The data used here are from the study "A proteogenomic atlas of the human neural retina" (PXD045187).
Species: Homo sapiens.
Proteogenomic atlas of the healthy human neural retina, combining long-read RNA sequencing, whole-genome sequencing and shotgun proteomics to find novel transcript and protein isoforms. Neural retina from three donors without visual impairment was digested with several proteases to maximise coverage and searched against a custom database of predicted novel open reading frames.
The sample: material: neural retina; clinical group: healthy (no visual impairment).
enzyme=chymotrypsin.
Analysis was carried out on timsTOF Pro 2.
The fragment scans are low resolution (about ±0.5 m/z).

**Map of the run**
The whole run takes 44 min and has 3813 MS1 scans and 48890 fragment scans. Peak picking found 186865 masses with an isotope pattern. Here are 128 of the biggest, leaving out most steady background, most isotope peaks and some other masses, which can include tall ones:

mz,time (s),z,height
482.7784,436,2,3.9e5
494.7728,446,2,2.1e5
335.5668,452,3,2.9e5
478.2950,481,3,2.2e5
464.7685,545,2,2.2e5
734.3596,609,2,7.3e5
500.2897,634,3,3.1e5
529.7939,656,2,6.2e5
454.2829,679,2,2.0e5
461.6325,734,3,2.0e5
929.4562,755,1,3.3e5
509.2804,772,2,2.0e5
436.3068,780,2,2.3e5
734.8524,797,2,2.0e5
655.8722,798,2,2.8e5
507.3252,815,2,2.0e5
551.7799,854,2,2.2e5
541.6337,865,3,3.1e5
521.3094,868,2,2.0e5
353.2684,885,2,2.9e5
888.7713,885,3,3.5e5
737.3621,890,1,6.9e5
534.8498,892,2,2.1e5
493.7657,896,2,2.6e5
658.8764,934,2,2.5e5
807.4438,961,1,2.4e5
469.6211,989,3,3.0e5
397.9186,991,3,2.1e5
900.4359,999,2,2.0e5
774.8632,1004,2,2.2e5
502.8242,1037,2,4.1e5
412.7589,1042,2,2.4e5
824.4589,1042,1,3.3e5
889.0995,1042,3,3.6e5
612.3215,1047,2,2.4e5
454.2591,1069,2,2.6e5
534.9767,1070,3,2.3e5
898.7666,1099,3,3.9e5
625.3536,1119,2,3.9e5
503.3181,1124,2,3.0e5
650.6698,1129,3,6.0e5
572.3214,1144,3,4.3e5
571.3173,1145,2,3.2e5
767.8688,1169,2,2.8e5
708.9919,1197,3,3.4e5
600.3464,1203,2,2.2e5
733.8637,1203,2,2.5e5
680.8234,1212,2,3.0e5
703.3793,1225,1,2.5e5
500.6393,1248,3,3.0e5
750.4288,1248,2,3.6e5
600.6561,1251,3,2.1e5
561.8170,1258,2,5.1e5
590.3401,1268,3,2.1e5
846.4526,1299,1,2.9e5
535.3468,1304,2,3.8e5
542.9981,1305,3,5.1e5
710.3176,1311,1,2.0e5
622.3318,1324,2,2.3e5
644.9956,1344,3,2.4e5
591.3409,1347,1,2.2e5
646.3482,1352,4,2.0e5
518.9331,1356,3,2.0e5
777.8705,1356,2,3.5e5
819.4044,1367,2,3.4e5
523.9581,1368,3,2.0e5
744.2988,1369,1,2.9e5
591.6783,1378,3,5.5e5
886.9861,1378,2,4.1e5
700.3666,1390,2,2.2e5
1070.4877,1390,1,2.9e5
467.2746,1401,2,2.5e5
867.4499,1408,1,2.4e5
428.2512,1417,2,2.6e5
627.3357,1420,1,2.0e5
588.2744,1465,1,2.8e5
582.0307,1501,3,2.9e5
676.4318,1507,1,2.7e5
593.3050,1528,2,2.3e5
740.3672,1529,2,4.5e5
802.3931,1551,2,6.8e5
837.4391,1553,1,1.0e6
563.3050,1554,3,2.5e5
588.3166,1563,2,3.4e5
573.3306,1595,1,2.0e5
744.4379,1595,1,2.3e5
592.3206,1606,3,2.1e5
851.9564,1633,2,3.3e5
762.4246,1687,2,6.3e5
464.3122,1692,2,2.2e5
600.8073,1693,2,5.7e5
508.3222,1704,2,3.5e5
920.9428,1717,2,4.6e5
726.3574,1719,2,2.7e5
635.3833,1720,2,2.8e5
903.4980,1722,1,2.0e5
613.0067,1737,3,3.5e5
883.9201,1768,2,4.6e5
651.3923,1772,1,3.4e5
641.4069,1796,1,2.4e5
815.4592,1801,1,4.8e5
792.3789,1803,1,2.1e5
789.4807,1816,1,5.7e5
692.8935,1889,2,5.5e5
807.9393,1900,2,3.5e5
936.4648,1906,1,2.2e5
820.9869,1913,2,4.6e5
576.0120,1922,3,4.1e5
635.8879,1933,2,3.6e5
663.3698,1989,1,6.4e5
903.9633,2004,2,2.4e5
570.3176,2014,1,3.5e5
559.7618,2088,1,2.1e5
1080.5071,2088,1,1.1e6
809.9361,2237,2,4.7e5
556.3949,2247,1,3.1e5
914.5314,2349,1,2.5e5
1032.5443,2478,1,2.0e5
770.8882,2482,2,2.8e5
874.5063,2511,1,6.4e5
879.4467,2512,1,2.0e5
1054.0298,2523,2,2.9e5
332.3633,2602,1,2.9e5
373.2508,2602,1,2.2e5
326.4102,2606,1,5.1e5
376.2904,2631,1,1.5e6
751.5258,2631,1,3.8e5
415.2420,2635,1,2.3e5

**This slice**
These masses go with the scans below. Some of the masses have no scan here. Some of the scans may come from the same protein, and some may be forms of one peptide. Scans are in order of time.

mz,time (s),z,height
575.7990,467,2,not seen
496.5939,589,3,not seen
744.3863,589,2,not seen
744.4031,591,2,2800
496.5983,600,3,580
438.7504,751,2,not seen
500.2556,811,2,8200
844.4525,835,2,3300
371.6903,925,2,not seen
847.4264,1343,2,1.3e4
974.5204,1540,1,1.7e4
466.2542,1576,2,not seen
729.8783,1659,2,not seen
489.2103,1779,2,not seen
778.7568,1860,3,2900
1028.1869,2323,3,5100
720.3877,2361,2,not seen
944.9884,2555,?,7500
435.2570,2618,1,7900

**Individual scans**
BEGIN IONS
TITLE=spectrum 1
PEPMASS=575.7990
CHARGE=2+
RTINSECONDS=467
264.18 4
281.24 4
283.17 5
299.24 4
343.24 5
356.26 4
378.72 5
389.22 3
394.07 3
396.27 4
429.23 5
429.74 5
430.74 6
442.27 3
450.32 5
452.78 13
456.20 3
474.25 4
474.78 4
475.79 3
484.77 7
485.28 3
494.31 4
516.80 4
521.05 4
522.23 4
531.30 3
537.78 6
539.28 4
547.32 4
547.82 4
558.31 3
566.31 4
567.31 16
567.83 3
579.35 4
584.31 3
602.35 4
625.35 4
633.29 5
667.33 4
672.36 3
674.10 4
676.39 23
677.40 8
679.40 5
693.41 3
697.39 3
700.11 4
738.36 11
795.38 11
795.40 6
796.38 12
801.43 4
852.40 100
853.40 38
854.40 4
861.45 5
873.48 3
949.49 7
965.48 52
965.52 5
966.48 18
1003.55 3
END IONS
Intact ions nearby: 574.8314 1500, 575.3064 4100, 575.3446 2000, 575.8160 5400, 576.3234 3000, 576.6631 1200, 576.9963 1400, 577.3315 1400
Top hit: GKIGGAQNRSY, probability 99%
Ion assignments: {"b(3)-H2O": 281.24, "b(3)": 299.24, "b(4)": 356.26, "b(5)-NH3": 396.27, "y(4)-NH3": 522.23, "y(4)": 539.28, "y(5)": 667.33, "y(6)": 738.36, "y(7)": 795.38, "y(8)": 852.40, "y(8) M+1": 853.40, "y(9)": 965.48}

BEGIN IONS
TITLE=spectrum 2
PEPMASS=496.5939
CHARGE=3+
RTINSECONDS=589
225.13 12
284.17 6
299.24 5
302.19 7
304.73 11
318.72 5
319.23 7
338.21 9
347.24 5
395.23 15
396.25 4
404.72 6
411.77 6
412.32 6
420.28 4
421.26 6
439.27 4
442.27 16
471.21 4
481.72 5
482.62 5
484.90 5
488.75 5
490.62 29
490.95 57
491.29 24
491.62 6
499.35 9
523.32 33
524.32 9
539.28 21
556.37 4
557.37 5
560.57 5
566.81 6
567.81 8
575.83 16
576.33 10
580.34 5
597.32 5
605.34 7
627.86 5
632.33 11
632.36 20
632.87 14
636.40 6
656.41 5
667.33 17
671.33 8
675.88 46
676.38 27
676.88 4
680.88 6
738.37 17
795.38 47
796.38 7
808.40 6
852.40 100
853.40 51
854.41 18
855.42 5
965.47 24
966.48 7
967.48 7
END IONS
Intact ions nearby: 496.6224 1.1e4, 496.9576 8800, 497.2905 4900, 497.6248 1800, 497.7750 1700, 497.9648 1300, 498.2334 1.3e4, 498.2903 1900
Against scan 1, the neutral mass is about 337.18 Da heavier. The peaks in common include scan 1's y(4), y(5), y(6), y(7), y(8) and y(9). Shifted by that mass: that scan's b(3) to 636.40 (b(6) here).
Top hit: HSIGKIGGAQNRSY, probability 99%
Ion assignments: {"b(2)": 225.13, "b(6) 2+": 318.72, "b(3)": 338.21, "b(7) 2+": 347.24, "b(4)": 395.23, "b(4) M+1": 396.25, "precursor-H2O 3+": 490.95, "b(5)": 523.32, "b(5) M+1": 524.32, "y(4)": 539.28, "y(11) 2+": 575.83, "y(12) 2+": 632.36, "b(6)": 636.40, "y(5)": 667.33, "y(13) 2+": 675.88, "y(6)": 738.37, "y(7)": 795.38, "y(7) M+1": 796.38, "y(8)": 852.40, "y(8) M+1": 853.40, "y(9)": 965.47, "y(9) M+1": 966.48}

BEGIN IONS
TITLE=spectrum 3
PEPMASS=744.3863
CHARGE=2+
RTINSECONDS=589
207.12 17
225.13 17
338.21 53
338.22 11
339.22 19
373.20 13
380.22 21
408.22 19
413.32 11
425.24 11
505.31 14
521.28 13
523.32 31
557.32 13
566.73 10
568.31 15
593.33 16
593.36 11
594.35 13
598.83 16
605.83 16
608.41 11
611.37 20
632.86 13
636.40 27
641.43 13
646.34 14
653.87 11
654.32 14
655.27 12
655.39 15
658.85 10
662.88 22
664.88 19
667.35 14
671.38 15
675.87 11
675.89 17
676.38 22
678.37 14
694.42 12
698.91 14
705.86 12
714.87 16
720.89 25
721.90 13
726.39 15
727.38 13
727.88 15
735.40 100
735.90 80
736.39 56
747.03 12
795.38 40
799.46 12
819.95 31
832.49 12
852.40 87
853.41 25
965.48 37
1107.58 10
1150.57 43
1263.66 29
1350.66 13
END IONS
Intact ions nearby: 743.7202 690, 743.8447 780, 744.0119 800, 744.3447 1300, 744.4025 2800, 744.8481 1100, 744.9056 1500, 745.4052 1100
The same neutral mass as scan 2, in a different charge state and at about the same time. The peaks in common include that scan's b(3), b(5), b(6), y(5), y(7), y(8), y(9) and y(13) 2+.
Top hit: HSIGKIGGAQNRSY, probability 99%
Ion assignments: {"b(2)-H2O": 207.12, "b(2)": 225.13, "b(3)": 338.21, "y(3)-NH3": 408.22, "y(3)": 425.24, "b(5)-H2O": 505.31, "y(4)-H2O": 521.28, "b(5)": 523.32, "a(6)": 608.41, "b(6)": 636.40, "b(13) 2+": 653.87, "y(5)": 667.35, "y(13) 2+": 675.89, "b(7)-NH3": 676.38, "precursor-H2O 2+": 735.40, "y(7)": 795.38, "y(8)": 852.40, "y(8) M+1": 853.41, "y(9)": 965.48, "y(11)": 1150.57, "y(12)": 1263.66, "y(13)": 1350.66}

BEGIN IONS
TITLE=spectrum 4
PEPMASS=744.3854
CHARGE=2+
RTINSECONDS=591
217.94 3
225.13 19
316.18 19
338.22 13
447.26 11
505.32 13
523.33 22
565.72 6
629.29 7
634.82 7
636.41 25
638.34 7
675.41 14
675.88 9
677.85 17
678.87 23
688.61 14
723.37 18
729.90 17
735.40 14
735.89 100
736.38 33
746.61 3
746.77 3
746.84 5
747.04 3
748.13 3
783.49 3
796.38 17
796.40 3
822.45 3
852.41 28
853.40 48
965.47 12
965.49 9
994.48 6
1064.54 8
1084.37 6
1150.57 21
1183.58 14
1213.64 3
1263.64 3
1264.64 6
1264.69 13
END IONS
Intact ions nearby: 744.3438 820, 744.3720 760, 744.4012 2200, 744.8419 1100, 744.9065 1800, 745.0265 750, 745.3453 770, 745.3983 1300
The same precursor as scan 3 and at about the same time. Shared peaks include scan 3's b(3), b(5), b(6), y(8), y(9), y(11), y(12) and y(13) 2+.
Top hit: HSIGKIGGAQNRSY, probability 90%
Ion assignments: {"b(2)": 225.13, "b(3)": 338.22, "b(5)-H2O": 505.32, "b(5)": 523.33, "b(6)": 636.41, "b(7)-H2O": 675.41, "y(13) 2+": 675.88, "precursor-H2O 2+": 735.40, "y(8)": 852.41, "y(9)": 965.47, "y(11)": 1150.57, "y(12)": 1263.64}

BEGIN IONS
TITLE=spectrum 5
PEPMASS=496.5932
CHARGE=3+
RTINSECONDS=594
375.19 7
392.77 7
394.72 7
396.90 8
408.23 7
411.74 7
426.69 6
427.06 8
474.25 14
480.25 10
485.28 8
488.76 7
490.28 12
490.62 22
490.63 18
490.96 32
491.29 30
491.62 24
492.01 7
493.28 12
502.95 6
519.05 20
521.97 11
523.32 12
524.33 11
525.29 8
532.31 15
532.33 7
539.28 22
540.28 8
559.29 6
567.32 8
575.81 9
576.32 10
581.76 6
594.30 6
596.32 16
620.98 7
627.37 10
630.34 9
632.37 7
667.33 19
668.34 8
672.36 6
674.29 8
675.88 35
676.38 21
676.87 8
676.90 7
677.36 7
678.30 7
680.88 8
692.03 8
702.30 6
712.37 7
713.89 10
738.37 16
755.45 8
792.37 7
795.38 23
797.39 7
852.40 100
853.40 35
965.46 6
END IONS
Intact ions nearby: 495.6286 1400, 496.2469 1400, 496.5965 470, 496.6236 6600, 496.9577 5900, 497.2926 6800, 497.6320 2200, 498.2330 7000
The same neutral mass as scan 3, at another charge and at about the same time. The peaks in common include that scan's b(5), y(5), y(7), y(8), y(9) and y(13) 2+.
Top hit: HSIGKIGGAQNRSY, probability 99%
Ion assignments: {"y(3)-NH3": 408.23, "y(8) 2+": 426.69, "precursor-H2O 3+": 490.96, "b(5)": 523.32, "b(11) 2+": 532.31, "y(4)": 539.28, "y(4) M+1": 540.28, "y(11) 2+": 575.81, "y(12) 2+": 632.37, "y(5)": 667.33, "y(5) M+1": 668.34, "y(13) 2+": 675.88, "y(6)": 738.37, "y(7)": 795.38, "y(8)": 852.40, "y(8) M+1": 853.40, "y(9)": 965.46}

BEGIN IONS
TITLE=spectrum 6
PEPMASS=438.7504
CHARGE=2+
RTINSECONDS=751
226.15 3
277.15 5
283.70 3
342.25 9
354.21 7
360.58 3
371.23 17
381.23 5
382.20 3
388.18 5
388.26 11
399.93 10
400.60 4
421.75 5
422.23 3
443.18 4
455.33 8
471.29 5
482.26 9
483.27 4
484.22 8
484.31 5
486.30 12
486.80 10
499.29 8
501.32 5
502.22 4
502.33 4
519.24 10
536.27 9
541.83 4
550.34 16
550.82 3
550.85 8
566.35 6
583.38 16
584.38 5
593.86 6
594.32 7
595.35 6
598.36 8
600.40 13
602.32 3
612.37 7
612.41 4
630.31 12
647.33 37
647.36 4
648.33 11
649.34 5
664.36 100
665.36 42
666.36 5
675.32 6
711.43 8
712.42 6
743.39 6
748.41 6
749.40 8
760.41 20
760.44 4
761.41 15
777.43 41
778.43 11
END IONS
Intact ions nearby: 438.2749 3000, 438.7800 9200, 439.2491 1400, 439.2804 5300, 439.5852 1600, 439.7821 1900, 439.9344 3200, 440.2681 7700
Top hit: VIKNQQF, probability 99%
Ion assignments: {"y(2)-NH3": 277.15, "y(3)": 422.23, "b(4)": 455.33, "y(4)-NH3": 519.24, "y(4)": 536.27, "b(5)-NH3": 566.35, "b(5)": 583.38, "b(5) M+1": 584.38, "y(5)-NH3": 647.33, "y(5)": 664.36, "y(5) M+1": 665.36, "b(6)": 711.43, "y(6)-NH3": 760.41, "y(6)": 777.43, "y(6) M+1": 778.43}

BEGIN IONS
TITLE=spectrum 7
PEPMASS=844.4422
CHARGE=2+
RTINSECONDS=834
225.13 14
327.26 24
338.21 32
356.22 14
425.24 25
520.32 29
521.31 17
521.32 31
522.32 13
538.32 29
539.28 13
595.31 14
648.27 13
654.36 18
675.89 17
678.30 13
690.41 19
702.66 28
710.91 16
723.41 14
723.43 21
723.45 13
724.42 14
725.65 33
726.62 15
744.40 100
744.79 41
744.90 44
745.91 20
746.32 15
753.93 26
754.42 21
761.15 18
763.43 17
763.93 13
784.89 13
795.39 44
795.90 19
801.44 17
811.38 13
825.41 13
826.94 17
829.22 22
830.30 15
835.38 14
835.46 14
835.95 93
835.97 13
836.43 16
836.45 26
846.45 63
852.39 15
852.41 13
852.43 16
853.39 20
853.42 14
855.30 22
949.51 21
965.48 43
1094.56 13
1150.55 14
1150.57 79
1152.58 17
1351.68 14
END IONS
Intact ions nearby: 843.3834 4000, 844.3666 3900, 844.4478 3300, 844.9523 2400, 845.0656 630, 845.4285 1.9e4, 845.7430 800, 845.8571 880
Relative to scan 2, this peptide measures about 200.11 Da heavier. Recurring here: scan 2's y(4), y(7), y(8), y(9) and y(13) 2+. Moved by the same mass: that scan's b(3) to 538.32 (b(5) here), b(4) to 595.31 (b(6) here), b(5) to 723.43 (b(7) here), b(6) to 836.45 (b(8) here).
Top hit: SLHSIGKIGGAQNRSY, probability 99%
Ion assignments: {"b(3)": 338.21, "y(3) or b(4)": 425.24, "b(5)-H2O": 520.32, "b(5)": 538.32, "y(4)": 539.28, "b(6)": 595.31, "y(13) 2+": 675.89, "b(7)": 723.43, "y(14) 2+": 744.40, "b(15) 2+": 753.93, "y(7)": 795.39, "precursor-H2O 2+": 835.46, "b(8)": 836.45, "y(8)": 852.43, "y(9)": 965.48, "y(11)": 1150.57}

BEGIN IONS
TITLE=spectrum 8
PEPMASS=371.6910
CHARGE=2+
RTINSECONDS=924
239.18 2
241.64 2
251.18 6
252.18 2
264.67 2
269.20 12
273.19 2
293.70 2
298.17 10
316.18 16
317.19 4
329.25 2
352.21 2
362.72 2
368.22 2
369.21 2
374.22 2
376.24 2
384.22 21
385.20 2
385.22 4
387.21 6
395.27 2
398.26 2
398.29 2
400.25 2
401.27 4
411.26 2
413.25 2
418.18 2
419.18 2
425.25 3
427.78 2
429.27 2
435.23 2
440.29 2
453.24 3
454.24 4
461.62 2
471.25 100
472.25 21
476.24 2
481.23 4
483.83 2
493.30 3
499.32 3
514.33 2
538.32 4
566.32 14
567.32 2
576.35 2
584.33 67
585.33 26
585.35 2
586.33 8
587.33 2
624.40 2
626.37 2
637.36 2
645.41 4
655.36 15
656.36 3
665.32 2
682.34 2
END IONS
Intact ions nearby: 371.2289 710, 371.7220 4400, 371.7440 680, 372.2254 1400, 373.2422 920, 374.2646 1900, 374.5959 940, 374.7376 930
Top hit: unidentified

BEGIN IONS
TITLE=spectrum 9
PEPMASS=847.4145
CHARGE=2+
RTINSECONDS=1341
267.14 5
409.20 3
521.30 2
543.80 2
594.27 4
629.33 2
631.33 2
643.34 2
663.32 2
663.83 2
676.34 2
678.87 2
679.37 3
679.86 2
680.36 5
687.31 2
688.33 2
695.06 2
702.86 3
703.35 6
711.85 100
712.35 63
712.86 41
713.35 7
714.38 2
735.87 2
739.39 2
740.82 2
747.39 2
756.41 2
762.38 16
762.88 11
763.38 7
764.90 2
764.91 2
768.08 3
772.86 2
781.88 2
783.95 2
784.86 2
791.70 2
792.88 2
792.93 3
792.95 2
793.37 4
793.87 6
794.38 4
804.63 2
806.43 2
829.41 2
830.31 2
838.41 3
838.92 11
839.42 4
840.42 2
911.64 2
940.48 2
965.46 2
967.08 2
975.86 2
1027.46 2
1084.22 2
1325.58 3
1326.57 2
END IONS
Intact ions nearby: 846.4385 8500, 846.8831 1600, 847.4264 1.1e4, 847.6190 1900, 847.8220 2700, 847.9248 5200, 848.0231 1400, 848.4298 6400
Top hit: GLTPPTTERFGQAATM[Oxidation], probability 99%
Ion assignments: {"y(2)": 267.14, "y(4)": 409.20, "y(6)": 594.27, "y(13)-H2O 2+": 702.86, "y(13) 2+": 711.85, "y(14) 2+": 762.38, "precursor-H2O 2+": 838.41, "y(12)": 1325.58, "y(12) M+1": 1326.57}

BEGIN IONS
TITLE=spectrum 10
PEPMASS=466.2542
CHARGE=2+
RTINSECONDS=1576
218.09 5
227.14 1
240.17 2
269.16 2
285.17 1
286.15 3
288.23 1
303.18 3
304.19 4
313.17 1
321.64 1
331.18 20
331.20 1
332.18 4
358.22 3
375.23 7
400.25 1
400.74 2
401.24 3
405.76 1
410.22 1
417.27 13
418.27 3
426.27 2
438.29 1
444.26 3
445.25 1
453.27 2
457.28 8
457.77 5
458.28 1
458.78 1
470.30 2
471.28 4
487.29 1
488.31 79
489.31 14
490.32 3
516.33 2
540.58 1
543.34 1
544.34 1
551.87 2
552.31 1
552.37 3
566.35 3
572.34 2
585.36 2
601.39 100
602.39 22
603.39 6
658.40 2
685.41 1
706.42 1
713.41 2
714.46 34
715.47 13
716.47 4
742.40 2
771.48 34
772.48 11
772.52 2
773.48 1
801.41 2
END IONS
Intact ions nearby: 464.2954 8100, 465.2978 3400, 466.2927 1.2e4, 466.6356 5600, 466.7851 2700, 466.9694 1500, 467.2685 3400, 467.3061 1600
Top hit: C[Carbamidomethyl]GLLAERL, probability 99%
Ion assignments: {"b(2)": 218.09, "a(3)": 303.18, "b(3)": 331.18, "y(3)": 417.27, "y(3) M+1": 418.27, "b(4)": 444.26, "precursor-H2O 2+": 457.28, "y(4)-NH3": 471.28, "y(4)": 488.31, "y(4) M+1": 489.31, "y(5)": 601.39, "y(5) M+1": 602.39, "y(6)": 714.46, "y(6) M+1": 715.47, "y(7)": 771.48, "y(7) M+1": 772.48}

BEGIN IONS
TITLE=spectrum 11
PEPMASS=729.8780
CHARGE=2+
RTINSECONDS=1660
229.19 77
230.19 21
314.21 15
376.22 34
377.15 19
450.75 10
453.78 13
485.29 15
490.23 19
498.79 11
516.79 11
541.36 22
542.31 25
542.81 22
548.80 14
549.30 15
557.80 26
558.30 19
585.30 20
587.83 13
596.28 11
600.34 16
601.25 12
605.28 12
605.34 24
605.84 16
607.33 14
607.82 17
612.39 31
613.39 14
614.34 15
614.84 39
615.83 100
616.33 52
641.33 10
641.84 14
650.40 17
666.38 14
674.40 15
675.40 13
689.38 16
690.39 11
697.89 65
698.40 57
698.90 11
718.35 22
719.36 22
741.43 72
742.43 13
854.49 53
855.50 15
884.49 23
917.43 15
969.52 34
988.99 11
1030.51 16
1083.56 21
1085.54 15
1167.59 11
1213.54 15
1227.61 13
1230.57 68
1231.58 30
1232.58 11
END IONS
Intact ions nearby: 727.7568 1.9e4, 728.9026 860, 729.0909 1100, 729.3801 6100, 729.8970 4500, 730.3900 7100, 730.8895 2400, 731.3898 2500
Top hit: AEIAKVELDNM[Oxidation]PL, probability 99%
Ion assignments: {"y(2)": 229.19, "b(3)": 314.21, "y(3)": 376.22, "a(5)": 485.29, "y(4)": 490.23, "y(5)": 605.34, "b(6)": 612.39, "b(6) M+1": 613.39, "b(11) 2+": 615.83, "y(6)": 718.35, "b(7)": 741.43, "b(7) M+1": 742.43, "b(8)": 854.49, "b(8) M+1": 855.50, "b(9)": 969.52, "b(10)": 1083.56, "b(11)-NH3": 1213.54, "b(11)": 1230.57, "b(11) M+1": 1231.58}

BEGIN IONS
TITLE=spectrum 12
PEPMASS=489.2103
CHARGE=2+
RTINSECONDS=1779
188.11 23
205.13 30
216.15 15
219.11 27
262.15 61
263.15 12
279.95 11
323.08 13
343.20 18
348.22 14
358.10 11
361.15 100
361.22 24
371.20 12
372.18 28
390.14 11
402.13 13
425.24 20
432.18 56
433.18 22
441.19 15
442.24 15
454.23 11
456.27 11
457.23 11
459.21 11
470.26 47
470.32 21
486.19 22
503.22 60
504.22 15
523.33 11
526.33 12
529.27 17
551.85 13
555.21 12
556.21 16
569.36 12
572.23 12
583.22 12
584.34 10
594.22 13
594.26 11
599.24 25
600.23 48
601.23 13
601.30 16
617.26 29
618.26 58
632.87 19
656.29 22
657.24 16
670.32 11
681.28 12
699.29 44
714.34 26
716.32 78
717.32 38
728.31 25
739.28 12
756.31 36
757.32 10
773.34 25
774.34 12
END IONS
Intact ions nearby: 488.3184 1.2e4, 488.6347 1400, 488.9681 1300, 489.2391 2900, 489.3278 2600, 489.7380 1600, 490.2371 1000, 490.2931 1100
Top hit: DMNAANVGW, probability 99%
Ion assignments: {"y(1)": 205.13, "a(2)": 219.11, "y(2)": 262.15, "y(3)-H2O or b(3)-H2O": 343.20, "b(3) or y(3)": 361.15, "b(4)": 432.18, "b(4) M+1": 433.18, "b(5)-NH3": 486.19, "b(5)": 503.22, "b(5) M+1": 504.22, "y(5)-NH3": 529.27, "b(6)-H2O": 599.24, "b(6) or y(6)": 617.26, "b(7)-NH3": 699.29, "y(7)-NH3": 714.34, "b(7)": 716.32, "b(7) M+1": 717.32, "b(8)-NH3": 756.31, "b(8)-NH3 M+1": 757.32, "b(8)": 773.34, "b(8) M+1": 774.34}

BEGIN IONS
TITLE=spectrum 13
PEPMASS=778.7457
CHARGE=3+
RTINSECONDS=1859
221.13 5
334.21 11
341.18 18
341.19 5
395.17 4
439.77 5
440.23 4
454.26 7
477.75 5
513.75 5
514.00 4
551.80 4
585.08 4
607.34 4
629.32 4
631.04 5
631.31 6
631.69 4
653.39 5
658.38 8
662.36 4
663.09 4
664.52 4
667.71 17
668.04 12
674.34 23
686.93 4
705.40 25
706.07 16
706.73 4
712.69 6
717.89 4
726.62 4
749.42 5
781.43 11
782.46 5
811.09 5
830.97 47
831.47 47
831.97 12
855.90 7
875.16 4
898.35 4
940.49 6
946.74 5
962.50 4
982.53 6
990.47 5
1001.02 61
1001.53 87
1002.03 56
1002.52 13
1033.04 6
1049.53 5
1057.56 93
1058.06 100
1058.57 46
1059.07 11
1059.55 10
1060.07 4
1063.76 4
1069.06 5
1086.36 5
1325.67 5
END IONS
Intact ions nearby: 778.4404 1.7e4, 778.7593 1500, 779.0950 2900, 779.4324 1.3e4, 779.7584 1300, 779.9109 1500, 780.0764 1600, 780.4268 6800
Top hit: AQATGKPPQYIAVHVVPDQLMA, probability 90%
Ion assignments: {"y(2)": 221.13, "y(3)": 334.21, "b(9) 2+": 440.23, "b(19) 3+": 667.71, "y(6)": 674.34, "b(20) 3+": 705.40, "b(15) 2+": 781.43, "b(16) 2+": 830.97, "b(19) 2+": 1001.53, "b(20) 2+": 1058.06, "b(13)": 1325.67}

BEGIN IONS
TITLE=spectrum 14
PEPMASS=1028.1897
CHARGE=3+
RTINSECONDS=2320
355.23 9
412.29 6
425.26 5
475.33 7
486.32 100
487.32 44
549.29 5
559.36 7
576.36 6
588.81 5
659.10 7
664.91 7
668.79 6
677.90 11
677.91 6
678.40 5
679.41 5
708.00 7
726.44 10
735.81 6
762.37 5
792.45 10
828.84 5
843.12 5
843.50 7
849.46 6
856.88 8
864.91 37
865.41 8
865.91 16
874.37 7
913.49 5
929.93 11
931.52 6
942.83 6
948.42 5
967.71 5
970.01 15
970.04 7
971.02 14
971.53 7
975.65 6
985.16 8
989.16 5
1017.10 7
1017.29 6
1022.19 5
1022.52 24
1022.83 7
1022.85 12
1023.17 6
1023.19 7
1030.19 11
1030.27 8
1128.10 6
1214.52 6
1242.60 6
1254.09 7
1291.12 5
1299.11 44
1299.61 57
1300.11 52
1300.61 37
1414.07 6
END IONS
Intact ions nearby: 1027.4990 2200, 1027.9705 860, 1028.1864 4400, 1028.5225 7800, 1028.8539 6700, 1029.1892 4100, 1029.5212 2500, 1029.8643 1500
Top hit: LLTTFPRPVTVEPMDQLDDEEGLPEKL, probability 90%
Ion assignments: {"y(4)": 486.32, "y(4) M+1": 487.32, "b(5)": 576.36, "b(12) 2+": 677.90, "b(13) 2+": 726.44, "b(15) 2+": 849.46, "y(15) 2+": 864.91, "b(17) 2+ or y(17)-H2O 2+": 970.01, "precursor-H2O 3+": 1022.52, "b(22) 2+": 1242.60, "y(22) 2+": 1254.09, "b(23) 2+": 1299.61}

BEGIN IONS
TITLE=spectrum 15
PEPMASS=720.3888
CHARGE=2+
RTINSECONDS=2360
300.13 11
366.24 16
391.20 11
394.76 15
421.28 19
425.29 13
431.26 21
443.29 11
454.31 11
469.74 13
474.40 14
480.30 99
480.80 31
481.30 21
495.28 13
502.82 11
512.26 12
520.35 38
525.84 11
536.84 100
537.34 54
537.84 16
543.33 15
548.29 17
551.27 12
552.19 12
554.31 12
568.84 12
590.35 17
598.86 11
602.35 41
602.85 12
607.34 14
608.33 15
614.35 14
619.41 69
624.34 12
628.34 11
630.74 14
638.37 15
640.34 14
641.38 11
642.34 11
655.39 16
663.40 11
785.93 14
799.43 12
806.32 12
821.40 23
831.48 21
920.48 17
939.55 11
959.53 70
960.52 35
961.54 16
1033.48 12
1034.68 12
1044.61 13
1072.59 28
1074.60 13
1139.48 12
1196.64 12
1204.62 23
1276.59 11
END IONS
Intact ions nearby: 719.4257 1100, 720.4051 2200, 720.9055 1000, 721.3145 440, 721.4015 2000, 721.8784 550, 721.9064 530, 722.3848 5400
Top hit: IAVHVVPDQLMAF, probability 99%
Ion assignments: {"b(4)": 421.28, "b(9) 2+": 480.30, "y(4)": 481.30, "b(5)": 520.35, "b(10) 2+": 536.84, "b(11) 2+": 602.35, "b(6)": 619.41, "y(11) 2+": 628.34, "y(7)": 821.40, "b(8)": 831.48, "y(8)": 920.48, "b(9)": 959.53, "b(9) M+1": 960.52, "a(10)": 1044.61, "b(10)": 1072.59}

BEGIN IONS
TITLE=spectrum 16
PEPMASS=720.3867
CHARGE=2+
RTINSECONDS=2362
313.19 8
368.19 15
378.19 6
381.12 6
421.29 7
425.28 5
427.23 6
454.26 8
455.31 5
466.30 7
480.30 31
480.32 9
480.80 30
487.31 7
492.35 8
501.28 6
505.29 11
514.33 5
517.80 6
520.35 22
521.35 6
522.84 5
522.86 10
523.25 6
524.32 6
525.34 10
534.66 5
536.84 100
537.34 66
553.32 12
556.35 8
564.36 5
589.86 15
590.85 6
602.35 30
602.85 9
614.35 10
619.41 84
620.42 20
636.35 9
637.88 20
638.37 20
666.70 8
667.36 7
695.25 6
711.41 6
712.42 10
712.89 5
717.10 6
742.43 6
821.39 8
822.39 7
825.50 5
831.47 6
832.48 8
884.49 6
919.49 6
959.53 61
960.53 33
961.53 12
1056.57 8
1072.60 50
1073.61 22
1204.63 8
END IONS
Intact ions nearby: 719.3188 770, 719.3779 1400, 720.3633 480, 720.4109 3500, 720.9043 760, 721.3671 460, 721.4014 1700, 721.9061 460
The same precursor as scan 15 and at about the same time. The peaks in common include that scan's b(5), b(6), b(8), b(9), b(9) 2+, b(10), b(10) 2+ and y(7).
Top hit: IAVHVVPDQLMAF, probability 99%
Ion assignments: {"y(3)": 368.19, "b(4)": 421.29, "b(9) 2+": 480.30, "a(5)": 492.35, "b(5)": 520.35, "b(5) M+1": 521.35, "b(10) 2+": 536.84, "b(11) 2+ or b(6)-NH3": 602.35, "b(6)": 619.41, "b(6) M+1": 620.42, "b(12) 2+": 637.88, "precursor-H2O 2+": 711.41, "y(7)": 821.39, "b(8)": 831.47, "b(9)": 959.53, "b(9) M+1": 960.53, "b(10)": 1072.60, "b(10) M+1": 1073.61}

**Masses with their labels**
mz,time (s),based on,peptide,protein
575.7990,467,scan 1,GKIGGAQNRSY,MIF
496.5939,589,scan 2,HSIGKIGGAQNRSY,MIF
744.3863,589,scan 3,HSIGKIGGAQNRSY,MIF
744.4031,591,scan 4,HSIGKIGGAQNRSY,MIF
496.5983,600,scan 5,HSIGKIGGAQNRSY,MIF
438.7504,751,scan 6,VIKNQQF,NONO
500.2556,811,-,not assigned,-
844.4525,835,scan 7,SLHSIGKIGGAQNRSY,MIF
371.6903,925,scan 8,not assigned,-
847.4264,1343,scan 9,GLTPPTTERFGQAATM[Oxidation],NONO
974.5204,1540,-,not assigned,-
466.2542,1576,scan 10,C[Carbamidomethyl]GLLAERL,MIF
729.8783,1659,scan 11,AEIAKVELDNM[Oxidation]PL,NONO
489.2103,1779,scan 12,DMNAANVGW,MIF
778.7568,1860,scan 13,AQATGKPPQYIAVHVVPDQLMA,MIF
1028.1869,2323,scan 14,LLTTFPRPVTVEPMDQLDDEEGLPEKL,NONO
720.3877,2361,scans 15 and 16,IAVHVVPDQLMAF,MIF
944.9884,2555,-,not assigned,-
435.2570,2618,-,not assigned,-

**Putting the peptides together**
- Scans 1, 2, 3, 4, 5, 7, 10, 12, 13, 15 and 16: 7 peptides of Macrophage migration inhibitory factor (MIF, P14174). These scans cover residues 28-50, 61-76, 81-88 and 101-109 of its 115 residues.
- Scans 6, 9, 11 and 14: 4 peptides of Non-POU domain-containing octamer-binding protein (NONO, Q15233). These scans cover residues 122-134, 214-247 and 426-441 of its 471 residues.